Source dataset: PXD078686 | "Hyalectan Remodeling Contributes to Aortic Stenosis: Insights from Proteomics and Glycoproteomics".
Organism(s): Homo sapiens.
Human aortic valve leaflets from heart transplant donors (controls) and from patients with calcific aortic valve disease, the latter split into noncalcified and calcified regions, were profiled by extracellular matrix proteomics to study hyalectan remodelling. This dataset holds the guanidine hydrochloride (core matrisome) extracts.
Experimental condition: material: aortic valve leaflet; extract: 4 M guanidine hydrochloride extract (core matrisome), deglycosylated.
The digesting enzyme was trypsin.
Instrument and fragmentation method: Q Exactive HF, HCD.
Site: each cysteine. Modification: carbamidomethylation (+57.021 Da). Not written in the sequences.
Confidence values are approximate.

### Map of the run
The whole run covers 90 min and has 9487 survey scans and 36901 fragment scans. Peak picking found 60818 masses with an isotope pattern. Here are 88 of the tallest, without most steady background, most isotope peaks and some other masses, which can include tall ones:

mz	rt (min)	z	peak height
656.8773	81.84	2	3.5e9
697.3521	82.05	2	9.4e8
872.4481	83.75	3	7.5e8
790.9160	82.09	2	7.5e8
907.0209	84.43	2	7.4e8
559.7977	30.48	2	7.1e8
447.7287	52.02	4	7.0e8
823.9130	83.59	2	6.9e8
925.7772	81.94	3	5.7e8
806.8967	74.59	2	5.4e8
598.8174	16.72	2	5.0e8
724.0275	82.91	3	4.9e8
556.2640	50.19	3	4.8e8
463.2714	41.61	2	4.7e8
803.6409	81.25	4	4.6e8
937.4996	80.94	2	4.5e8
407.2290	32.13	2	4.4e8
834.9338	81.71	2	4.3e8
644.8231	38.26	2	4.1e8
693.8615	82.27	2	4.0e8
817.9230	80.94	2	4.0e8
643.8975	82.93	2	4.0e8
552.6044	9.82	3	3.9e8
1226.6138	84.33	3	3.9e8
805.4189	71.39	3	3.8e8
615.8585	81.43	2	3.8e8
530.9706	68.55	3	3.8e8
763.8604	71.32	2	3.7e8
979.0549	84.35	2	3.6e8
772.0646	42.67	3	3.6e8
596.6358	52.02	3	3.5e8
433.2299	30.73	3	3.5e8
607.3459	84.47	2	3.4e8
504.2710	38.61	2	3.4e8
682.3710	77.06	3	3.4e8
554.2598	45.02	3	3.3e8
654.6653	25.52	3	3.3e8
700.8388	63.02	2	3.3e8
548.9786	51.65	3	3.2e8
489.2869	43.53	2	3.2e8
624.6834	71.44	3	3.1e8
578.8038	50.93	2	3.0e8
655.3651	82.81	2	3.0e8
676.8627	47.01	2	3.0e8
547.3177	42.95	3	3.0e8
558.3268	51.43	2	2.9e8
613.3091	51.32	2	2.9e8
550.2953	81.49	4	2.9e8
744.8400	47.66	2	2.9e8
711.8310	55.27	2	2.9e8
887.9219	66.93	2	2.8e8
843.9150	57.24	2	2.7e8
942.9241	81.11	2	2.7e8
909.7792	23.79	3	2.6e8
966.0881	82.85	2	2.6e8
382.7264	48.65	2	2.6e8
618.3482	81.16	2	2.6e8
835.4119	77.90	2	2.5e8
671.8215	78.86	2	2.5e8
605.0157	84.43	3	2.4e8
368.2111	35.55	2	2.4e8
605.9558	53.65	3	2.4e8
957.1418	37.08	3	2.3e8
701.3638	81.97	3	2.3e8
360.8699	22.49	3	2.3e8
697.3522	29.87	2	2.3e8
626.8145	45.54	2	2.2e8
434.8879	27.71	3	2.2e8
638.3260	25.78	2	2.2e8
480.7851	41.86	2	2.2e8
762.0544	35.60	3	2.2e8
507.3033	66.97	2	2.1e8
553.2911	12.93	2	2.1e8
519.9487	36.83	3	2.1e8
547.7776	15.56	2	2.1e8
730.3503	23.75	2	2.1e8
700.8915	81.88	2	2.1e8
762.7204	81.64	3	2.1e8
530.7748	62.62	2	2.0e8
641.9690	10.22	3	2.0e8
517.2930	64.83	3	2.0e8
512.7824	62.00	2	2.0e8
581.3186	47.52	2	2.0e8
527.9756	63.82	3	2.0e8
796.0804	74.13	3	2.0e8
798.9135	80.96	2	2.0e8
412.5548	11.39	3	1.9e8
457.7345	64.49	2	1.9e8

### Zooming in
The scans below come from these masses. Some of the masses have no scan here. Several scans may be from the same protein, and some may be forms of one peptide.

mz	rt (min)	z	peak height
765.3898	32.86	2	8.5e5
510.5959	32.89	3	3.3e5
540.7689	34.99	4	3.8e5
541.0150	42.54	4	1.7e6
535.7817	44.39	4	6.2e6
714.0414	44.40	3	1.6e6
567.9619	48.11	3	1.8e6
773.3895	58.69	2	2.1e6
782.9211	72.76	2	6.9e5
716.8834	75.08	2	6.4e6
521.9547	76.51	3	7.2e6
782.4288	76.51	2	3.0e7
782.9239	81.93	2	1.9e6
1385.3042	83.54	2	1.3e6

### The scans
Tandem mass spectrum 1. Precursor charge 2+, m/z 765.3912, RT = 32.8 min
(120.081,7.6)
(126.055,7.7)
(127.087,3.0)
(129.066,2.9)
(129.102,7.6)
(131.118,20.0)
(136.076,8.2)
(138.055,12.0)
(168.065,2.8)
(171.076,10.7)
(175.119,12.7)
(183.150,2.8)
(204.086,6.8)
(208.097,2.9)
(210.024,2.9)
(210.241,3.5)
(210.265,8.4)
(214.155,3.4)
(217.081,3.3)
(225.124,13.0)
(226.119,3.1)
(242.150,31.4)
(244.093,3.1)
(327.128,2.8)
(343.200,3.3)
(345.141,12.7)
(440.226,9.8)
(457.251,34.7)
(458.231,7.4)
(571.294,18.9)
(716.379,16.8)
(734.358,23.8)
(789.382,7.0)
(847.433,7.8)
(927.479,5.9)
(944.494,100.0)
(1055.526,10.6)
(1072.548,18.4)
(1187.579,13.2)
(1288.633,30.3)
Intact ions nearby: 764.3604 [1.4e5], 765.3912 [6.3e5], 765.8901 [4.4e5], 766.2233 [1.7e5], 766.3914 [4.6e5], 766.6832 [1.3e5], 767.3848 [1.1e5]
Peaks accounted for: 136.076 is imm. Y, 175.119 is y1, 214.155 is a2, 217.081 is internal-TD, 225.124 is b2-NH3, 226.119 is internal-QP, 242.150 is b2, 244.093 is internal-DQ, 327.128 is internal-QTD-H2O, 343.200 is b3, 345.141 is internal-QTD, 440.226 is y4-NH3, 457.251 is y4, 458.231 is b4, 571.294 is y5, 734.358 is y6, 847.433 is y7, 927.479 is y8-NH3, 944.494 is y8, 1055.526 is b9-H2O, 1072.548 is y9, 1187.579 is y10, 1288.633 is y11
Putative peptide: LQTDQPIYNPGQR 0.99

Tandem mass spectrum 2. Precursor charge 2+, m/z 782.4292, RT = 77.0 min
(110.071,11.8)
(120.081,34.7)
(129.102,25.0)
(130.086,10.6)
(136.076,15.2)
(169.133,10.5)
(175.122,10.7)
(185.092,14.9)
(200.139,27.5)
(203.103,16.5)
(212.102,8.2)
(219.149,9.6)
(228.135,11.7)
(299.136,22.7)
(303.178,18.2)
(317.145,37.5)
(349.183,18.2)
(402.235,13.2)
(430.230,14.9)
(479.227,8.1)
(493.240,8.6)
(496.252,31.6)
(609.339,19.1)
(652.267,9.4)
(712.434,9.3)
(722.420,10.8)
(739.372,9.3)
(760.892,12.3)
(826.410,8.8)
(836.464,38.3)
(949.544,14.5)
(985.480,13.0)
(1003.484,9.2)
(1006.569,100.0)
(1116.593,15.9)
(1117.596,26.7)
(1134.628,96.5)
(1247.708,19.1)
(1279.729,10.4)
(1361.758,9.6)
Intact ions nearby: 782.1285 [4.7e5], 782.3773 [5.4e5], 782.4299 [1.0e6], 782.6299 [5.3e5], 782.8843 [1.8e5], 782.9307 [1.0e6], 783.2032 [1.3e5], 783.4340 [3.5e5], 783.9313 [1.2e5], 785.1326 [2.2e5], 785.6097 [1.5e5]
Peaks accounted for: 120.081 is imm. F, 175.122 is y1, 185.092 is b2-H2O, 200.139 is internal-NI-CO, 203.103 is b2, 228.135 is internal-NI, 299.136 is b3-H2O, 317.145 is b3, 349.183 is y3, 402.235 is a4, 430.230 is b4, 479.227 is y4-NH3, 496.252 is y4, 609.339 is y5, 722.420 is y6, 836.464 is y7, 949.544 is y8, 1006.569 is y9, 1117.596 is y10-NH3, 1134.628 is y10, 1247.708 is y11, 1361.758 is y12
Putative peptide: TTNIQGINLLFSSR 0.99

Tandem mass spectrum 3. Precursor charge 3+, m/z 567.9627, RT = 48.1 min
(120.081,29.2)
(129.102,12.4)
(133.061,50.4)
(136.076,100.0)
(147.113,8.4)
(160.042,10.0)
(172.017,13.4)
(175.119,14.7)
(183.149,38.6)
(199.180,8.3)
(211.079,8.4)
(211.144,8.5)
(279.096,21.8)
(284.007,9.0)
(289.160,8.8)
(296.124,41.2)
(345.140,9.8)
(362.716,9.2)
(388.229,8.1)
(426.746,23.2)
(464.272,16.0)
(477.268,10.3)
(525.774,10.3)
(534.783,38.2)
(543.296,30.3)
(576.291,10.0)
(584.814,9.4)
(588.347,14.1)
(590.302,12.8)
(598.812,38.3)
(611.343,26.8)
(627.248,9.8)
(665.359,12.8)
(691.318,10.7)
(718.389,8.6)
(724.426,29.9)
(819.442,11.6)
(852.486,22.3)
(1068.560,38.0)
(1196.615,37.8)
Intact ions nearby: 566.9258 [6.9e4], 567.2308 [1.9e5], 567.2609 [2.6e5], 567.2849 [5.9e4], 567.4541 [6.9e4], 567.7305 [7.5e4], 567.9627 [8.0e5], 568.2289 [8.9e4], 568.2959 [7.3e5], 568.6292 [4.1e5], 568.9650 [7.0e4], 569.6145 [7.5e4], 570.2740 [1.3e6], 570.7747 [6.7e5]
Peaks accounted for: 120.081 is imm. F, 133.061 is y1, 136.076 is imm. Y, 183.149 is internal-PI-CO, 211.144 is internal-PI, 279.096 is y2-NH3, 296.124 is y2, 345.140 is internal-QTD, 362.716 is b6 2+, 426.746 is b7 2+, 464.272 is b4, 477.268 is b8 2+, 525.774 is b9-H2O 2+, 534.783 is b9 2+, 590.302 is b10-NH3 2+, 598.812 is b10 2+, 611.343 is b5, 724.426 is b6, 852.486 is b7, 1068.560 is b9, 1196.615 is b10
Putative peptide: RGHLFLQTDQPIYN 0.99

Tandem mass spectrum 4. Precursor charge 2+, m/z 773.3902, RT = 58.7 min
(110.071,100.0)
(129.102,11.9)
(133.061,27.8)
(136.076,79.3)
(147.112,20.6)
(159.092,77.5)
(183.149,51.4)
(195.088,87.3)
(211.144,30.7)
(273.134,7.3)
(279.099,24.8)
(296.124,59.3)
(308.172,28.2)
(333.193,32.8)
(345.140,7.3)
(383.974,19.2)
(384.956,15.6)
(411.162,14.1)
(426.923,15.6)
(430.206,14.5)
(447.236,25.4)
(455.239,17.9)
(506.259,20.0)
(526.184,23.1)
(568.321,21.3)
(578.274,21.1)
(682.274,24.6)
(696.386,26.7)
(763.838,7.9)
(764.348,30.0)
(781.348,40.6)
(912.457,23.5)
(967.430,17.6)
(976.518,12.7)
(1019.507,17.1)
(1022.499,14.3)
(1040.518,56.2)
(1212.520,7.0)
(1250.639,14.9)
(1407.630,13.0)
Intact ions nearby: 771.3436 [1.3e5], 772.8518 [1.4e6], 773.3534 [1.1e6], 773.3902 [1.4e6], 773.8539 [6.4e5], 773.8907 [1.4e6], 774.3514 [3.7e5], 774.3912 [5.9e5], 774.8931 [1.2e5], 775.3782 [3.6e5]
Compared with scan 3, this peptide measures about 156.10 Da lighter. Shared peaks include that scan's y1 and y2. Moved by the same mass: that scan's b4 to 308.172 (b3 here), b5 to 455.239 (b4 here), b6 to 568.321 (b5 here), b7 to 696.386 (b6 here), b9 to 912.457 (b8 here).
Peaks accounted for: 110.071 is imm. H, 133.061 is y1, 136.076 is imm. Y, 183.149 is internal-PI-CO, 195.088 is b2, 211.144 is internal-PI, 279.099 is y2-NH3, 296.124 is y2, 308.172 is b3, 345.140 is internal-QTD, 455.239 is b4, 506.259 is y4, 568.321 is b5, 696.386 is b6, 912.457 is b8, 1022.499 is b9-H2O, 1040.518 is b9, 1250.639 is b11
Putative peptide: GHLFLQTDQPIYN 0.99

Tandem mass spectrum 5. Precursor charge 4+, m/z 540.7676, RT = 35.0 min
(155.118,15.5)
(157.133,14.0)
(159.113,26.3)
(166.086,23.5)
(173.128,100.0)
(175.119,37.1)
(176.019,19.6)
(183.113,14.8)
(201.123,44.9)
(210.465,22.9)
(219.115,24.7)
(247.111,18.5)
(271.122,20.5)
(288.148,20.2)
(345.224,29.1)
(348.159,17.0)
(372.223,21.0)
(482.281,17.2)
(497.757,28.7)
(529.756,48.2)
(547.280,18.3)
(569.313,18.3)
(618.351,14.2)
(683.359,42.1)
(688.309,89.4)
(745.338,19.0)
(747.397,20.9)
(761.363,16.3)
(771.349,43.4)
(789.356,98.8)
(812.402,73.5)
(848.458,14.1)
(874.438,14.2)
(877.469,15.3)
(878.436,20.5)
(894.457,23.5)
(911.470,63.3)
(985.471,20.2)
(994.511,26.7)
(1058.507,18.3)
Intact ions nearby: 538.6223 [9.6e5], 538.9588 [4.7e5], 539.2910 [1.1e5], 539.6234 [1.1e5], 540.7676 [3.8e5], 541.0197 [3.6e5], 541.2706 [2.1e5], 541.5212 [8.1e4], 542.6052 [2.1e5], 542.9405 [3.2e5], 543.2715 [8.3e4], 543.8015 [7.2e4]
Peaks accounted for: 173.128 is internal-TV-CO, 175.119 is y1, 183.113 is internal-TV-H2O, 201.123 is internal-TV, 219.115 is internal-VM(ox)-CO, 247.111 is internal-VM(ox), 271.122 is b2-NH3, 288.148 is b2, 345.224 is y3, 348.159 is internal-TVM(ox), 482.281 is y4, 497.757 is y9-CH4SO 2+, 529.756 is y9 2+, 569.313 is y5, 683.359 is y6, 688.309 is b6, 761.363 is a7, 771.349 is b7-H2O, 789.356 is b7, 812.402 is y7, 911.470 is y8, 985.471 is b9-H2O, 994.511 is y9-CH4SO, 1058.507 is y9
Putative peptide: MRPSTDTITVM(ox)VENSHGLR 0.99

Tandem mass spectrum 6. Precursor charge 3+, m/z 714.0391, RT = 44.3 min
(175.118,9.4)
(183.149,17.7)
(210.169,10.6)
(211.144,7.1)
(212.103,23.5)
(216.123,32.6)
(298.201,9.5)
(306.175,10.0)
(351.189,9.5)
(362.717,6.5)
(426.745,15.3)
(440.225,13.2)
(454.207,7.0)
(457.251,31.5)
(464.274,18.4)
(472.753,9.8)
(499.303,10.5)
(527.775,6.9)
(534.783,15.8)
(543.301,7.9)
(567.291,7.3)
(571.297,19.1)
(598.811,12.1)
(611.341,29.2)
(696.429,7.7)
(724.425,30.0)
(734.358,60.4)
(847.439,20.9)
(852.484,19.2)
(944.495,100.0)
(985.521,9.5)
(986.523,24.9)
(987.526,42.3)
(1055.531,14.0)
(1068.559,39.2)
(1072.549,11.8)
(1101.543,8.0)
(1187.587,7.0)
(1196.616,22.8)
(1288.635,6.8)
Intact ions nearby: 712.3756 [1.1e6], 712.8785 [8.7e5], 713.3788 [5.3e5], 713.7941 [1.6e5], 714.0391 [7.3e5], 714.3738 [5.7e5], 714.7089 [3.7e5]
Relative to scan 3, this peptide measures about 438.23 Da heavier. Recurring here: that scan's b6, b6 2+, b7, b7 2+, b9, b9 2+, b10 and b10 2+. Shifted by that mass: that scan's y1 to 571.297 (y5 here), y2 to 734.358 (y6 here).
Peaks accounted for: 175.118 is y1, 183.149 is internal-PI-CO, 211.144 is internal-PI, 212.103 is internal-NP, 306.175 is b5 2+, 351.189 is b3, 362.717 is b6 2+, 426.745 is b7 2+, 440.225 is y4-NH3, 457.251 is y4, 464.274 is b4, 472.753 is y8 2+, 534.783 is b9 2+, 571.297 is y5, 598.811 is b10 2+, 611.341 is b5, 696.429 is a6, 724.425 is b6, 734.358 is y6, 847.439 is y7, 852.484 is b7, 944.495 is y8, 1055.531 is y9-NH3, 1068.559 is b9, 1072.549 is y9, 1187.587 is y10, 1196.616 is b10, 1288.635 is y11
Putative peptide: RGHLFLQTDQPIYNPGQR 0.99

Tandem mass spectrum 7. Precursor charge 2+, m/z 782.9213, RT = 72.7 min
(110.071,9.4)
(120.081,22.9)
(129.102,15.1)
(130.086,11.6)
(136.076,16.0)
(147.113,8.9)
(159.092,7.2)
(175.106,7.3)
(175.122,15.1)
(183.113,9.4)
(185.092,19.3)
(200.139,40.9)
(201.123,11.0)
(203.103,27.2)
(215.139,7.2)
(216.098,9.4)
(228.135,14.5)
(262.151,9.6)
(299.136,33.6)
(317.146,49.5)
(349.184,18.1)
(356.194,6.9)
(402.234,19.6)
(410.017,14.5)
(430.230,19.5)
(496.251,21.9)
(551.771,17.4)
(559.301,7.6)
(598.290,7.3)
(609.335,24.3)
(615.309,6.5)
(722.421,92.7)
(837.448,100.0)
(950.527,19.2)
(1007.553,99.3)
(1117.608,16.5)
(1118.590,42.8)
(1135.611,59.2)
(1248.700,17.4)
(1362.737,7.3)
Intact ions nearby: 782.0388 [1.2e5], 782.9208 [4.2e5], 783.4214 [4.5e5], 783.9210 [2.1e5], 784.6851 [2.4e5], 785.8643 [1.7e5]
Relative to scan 2, this peptide measures about 0.98 Da heavier. Recurring here: scan 2's b2, b3, b4, y1, y3, y4, y5 and y6. Moved by the same mass: scan 2's y7 to 837.448, y8 to 950.527, y9 to 1007.553, y10 to 1135.611, y11 to 1248.700.
Peaks accounted for: 120.081 is imm. F, 175.106 is a2, 175.122 is y1, 185.092 is b2-H2O, 200.139 is internal-NI-CO, 203.103 is b2, 216.098 is internal-TN, 228.135 is internal-NI, 262.151 is y2, 299.136 is b3-H2O, 317.146 is b3, 349.184 is y3, 356.194 is internal-NIQ, 402.234 is a4, 430.230 is b4, 496.251 is y4, 559.301 is y10-H2O 2+, 609.335 is y5, 615.309 is b6, 722.421 is y6, 837.448 is y7, 950.527 is y8, 1007.553 is y9, 1117.608 is y10-H2O, 1118.590 is y10-NH3, 1135.611 is y10, 1248.700 is y11, 1362.737 is y12
Putative peptide: TTNIQGIN(deam)LLFSSR 0.99

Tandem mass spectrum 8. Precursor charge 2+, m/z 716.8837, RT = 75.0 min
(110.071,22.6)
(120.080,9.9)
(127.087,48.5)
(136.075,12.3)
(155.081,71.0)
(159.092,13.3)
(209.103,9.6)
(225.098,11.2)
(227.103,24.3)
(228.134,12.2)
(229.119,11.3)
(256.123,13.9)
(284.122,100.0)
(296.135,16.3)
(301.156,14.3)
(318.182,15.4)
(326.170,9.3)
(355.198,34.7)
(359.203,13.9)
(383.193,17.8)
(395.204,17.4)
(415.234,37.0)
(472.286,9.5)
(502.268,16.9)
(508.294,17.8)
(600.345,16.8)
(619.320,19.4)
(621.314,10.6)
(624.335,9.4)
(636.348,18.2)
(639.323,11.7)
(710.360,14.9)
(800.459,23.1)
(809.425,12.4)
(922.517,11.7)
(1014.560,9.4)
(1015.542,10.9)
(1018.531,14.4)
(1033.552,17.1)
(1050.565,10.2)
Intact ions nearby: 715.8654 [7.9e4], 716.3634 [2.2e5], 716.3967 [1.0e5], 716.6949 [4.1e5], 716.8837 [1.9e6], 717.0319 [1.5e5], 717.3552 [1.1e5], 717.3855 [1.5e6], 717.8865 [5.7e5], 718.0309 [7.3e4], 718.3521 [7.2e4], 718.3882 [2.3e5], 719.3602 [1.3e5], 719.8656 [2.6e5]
Peaks accounted for: 110.071 is imm. H, 127.087 is a2, 155.081 is b2, 159.092 is imm. W, 209.103 is internal-AH, 225.098 is internal-HS, 227.103 is internal-PE, 228.134 is internal-VQ, 229.119 is internal-EV, 284.122 is b3, 296.135 is internal-AHS, 318.182 is y2, 326.170 is internal-PEV, 355.198 is a4, 383.193 is b4, 395.204 is internal-VAHS, 415.234 is y3, 502.268 is y4, 621.314 is y5-H2O, 624.335 is b6, 639.323 is y5, 710.360 is y6, 809.425 is y7, 922.517 is y8, 1018.531 is b10, 1033.552 is y9-NH3, 1050.565 is y9
Putative peptide: GPEVQLVAHSPWL 0.99

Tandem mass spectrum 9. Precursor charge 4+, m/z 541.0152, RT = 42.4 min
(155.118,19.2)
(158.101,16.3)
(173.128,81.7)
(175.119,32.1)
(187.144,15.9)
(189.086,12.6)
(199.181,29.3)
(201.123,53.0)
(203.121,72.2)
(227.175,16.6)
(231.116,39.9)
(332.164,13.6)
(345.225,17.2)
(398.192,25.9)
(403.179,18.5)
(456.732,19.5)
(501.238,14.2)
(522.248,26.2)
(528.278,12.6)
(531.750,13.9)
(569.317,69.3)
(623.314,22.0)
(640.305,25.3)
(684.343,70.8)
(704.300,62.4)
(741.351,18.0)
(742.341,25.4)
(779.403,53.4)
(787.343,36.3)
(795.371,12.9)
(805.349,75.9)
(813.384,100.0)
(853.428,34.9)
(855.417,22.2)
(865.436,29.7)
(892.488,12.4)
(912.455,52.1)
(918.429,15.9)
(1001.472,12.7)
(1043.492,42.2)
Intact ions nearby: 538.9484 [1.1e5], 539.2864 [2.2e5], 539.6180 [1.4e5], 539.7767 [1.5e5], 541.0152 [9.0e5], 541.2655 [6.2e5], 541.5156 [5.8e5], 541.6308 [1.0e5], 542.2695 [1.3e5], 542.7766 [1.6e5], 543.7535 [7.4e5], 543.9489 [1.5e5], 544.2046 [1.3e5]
Compared with scan 5, this peptide measures about 0.99 Da heavier. The peaks in common include that scan's y1, y3 and y5. Shifted by that mass: that scan's y6 to 684.343, y7 to 813.384, y8 to 912.455.
Peaks accounted for: 173.128 is internal-TV-CO, 175.119 is y1, 189.086 is internal-ST, 201.123 is internal-TV, 203.121 is internal-VM-CO, 231.116 is internal-VM, 332.164 is internal-TVM, 345.225 is y3, 398.192 is y7-H2O 2+, 403.179 is b7 2+, 456.732 is y8 2+, 501.238 is b9-H2O 2+, 522.248 is y9 2+, 569.317 is y5, 684.343 is y6, 704.300 is b6, 787.343 is b7-H2O, 795.371 is y7-H2O, 805.349 is b7, 813.384 is y7, 912.455 is y8, 918.429 is b8, 1001.472 is b9-H2O, 1043.492 is y9
Putative peptide: MRP(ox)STDTITVMVEN(deam)SHGLR 0.55 or M(ox)RPSTDTITVMVEN(deam)SHGLR 0.40

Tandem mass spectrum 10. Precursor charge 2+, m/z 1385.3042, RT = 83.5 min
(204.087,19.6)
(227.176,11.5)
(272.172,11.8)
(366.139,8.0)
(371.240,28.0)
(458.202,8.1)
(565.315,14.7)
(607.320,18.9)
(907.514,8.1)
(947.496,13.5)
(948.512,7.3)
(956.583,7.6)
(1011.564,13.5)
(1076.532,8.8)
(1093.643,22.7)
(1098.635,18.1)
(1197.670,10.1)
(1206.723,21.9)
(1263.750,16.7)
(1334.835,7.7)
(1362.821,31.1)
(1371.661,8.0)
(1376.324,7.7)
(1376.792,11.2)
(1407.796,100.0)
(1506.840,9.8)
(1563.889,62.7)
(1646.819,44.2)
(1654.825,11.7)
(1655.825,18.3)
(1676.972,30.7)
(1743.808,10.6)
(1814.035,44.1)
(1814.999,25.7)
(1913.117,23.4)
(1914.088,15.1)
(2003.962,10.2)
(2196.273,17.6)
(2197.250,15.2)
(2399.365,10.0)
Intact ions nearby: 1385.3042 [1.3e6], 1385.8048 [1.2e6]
Peaks accounted for: 227.176 is b2, 272.172 is y2, 371.240 is y3, 907.514 is y17 2+, 956.583 is b9, 1011.564 is y9, 1093.643 is b10, 1098.635 is y21 2+, 1197.670 is y11, 1206.723 is b11, 1263.750 is b12, 1362.821 is b13, 1376.324 is prec-H2O 2+, 1376.792 is prec-NH3 2+, 1407.796 is y13, 1563.889 is y15, 1676.972 is y16, 1814.035 is y17, 1913.117 is y18, 2196.273 is y21, 2399.365 is b23
Putative peptide: LLLFSPSVVHLGVPLSVGVQLQDVPR 0.90

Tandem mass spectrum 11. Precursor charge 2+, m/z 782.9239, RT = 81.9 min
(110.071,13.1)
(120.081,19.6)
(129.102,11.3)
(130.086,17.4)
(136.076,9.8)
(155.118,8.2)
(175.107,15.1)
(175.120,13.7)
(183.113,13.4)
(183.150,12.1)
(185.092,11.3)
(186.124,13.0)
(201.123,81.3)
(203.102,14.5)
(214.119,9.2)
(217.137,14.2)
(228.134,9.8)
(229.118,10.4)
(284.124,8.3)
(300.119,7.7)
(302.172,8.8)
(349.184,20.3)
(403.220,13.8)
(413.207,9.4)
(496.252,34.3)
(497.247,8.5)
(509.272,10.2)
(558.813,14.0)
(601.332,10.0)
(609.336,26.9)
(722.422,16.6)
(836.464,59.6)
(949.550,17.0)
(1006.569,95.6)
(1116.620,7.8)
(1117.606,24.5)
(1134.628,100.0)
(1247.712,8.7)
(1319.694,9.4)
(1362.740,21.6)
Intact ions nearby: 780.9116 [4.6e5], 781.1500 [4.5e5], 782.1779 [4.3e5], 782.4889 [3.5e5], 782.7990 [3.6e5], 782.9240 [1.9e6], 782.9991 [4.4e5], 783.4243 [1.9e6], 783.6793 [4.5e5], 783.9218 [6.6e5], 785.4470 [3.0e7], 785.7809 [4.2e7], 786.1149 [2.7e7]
The same precursor as scan 7, but 9 min later. A modification may sit on another residue here, which would move the fragments between the two sites. Shared peaks include that scan's b2, y1, y3, y4, y5, y6 and y12.
Peaks accounted for: 120.081 is imm. F, 175.107 is a2, 175.120 is y1, 185.092 is b2-H2O, 201.123 is internal-N(deam)I-CO, 203.102 is b2, 228.134 is internal-IN, 229.118 is internal-N(deam)I, 300.119 is b3-H2O, 349.184 is y3, 413.207 is b4-H2O, 496.252 is y4, 558.813 is y10-H2O 2+, 609.336 is y5, 722.422 is y6, 836.464 is y7, 949.550 is y8, 1006.569 is y9, 1116.620 is y10-H2O, 1117.606 is y10-NH3, 1134.628 is y10, 1247.712 is y11, 1362.740 is y12
Putative peptide: TTN(deam)IQGINLLFSSR 0.98

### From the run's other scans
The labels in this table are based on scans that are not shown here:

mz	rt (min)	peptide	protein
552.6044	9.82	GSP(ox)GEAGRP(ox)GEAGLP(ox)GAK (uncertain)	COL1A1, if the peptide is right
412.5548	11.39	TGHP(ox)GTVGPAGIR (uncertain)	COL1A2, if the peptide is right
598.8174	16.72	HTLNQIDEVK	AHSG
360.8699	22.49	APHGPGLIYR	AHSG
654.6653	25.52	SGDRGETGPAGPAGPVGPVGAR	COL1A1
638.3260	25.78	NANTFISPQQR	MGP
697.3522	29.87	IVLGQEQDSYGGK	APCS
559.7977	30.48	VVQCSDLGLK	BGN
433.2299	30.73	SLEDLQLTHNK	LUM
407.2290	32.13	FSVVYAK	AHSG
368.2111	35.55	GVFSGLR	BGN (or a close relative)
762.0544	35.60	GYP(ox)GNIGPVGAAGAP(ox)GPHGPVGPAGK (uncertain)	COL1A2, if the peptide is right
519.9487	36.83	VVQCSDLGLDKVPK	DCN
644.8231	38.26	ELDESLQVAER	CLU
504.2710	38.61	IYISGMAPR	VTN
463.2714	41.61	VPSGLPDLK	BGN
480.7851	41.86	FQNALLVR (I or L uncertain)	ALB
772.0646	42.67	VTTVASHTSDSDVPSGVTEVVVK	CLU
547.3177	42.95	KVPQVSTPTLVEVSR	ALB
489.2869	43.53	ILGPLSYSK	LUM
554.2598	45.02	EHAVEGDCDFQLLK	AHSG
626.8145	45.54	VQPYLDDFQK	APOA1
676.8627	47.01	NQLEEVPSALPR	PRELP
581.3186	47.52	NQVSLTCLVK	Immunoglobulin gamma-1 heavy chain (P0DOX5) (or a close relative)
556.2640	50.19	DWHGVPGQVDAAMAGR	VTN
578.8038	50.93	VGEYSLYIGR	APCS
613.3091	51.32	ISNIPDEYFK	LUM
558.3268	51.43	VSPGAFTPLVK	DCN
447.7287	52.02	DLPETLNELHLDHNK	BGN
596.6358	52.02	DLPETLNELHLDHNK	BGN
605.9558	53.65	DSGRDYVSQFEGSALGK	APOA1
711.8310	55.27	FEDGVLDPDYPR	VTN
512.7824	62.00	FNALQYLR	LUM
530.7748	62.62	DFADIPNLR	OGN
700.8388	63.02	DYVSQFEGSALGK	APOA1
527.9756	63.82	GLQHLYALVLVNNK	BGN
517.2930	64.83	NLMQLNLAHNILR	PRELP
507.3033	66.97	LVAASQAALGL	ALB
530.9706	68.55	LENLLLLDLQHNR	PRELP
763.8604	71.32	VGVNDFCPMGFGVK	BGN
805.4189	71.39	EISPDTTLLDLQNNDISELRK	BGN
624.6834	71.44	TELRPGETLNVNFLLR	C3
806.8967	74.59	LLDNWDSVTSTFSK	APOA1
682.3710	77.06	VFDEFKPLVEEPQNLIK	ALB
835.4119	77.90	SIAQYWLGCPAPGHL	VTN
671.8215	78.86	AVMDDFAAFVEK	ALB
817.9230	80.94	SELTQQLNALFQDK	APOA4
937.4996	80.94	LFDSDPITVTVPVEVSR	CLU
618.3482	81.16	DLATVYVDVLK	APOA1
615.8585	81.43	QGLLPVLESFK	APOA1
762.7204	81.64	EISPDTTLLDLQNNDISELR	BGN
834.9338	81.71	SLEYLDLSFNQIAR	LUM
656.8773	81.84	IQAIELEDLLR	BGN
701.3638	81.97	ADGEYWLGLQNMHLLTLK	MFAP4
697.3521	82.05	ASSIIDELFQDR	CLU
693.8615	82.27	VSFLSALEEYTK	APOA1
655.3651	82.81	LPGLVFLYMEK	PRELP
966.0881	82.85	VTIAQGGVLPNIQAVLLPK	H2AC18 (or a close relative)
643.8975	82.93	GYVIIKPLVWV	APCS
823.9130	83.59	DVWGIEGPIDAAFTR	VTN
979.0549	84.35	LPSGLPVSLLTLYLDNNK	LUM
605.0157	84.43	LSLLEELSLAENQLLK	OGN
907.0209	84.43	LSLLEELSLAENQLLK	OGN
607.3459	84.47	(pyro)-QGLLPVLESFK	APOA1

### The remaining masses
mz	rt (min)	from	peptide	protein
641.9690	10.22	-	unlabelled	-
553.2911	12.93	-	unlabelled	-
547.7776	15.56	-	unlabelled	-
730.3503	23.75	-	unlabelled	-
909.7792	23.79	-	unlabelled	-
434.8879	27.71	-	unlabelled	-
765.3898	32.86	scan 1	LQTDQPIYNPGQR	C4B (or a close relative)
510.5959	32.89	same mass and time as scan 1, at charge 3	LQTDQPIYNPGQR	C4B (or a close relative)
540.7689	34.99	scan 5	MRPSTDTITVM(ox)VENSHGLR	C4B (or a close relative)
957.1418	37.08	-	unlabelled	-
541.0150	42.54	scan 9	MRP(ox)STDTITVMVEN(deam)SHGLR (site uncertain)	C4B (or a close relative)
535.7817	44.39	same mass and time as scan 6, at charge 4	RGHLFLQTDQPIYNPGQR	C4B (or a close relative)
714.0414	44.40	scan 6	RGHLFLQTDQPIYNPGQR	C4B (or a close relative)
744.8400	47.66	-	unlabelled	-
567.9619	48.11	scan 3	RGHLFLQTDQPIYN	C4B (or a close relative)
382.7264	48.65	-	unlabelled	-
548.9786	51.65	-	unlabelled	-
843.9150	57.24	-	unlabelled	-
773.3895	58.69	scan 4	GHLFLQTDQPIYN	C4B (or a close relative)
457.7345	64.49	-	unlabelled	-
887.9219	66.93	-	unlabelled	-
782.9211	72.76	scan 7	TTNIQGIN(deam)LLFSSR	C4B (or a close relative)
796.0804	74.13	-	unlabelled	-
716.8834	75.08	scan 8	GPEVQLVAHSPWL	C4B (or a close relative)
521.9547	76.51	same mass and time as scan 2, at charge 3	TTNIQGINLLFSSR	C4B (or a close relative)
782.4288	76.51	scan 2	TTNIQGINLLFSSR	C4B (or a close relative)
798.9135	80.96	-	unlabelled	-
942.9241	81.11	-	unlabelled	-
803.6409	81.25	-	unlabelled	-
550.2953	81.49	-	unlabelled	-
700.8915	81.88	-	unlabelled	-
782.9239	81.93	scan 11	TTN(deam)IQGINLLFSSR	C4B (or a close relative)
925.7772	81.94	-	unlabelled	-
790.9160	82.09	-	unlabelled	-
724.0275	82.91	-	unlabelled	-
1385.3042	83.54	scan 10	LLLFSPSVVHLGVPLSVGVQLQDVPR	C4B (or a close relative)
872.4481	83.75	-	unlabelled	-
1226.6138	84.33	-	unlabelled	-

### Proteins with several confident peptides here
- Scans 1, 2, 3, 4, 5, 6, 7, 8, 9, 10 and 11: 8 peptides of Complement C4-B (C4B, P0C0L5). These scans cover residues 23-48, 105-117, 124-155 and 167-185 of its 1744 residues. Each could also come from a close relative.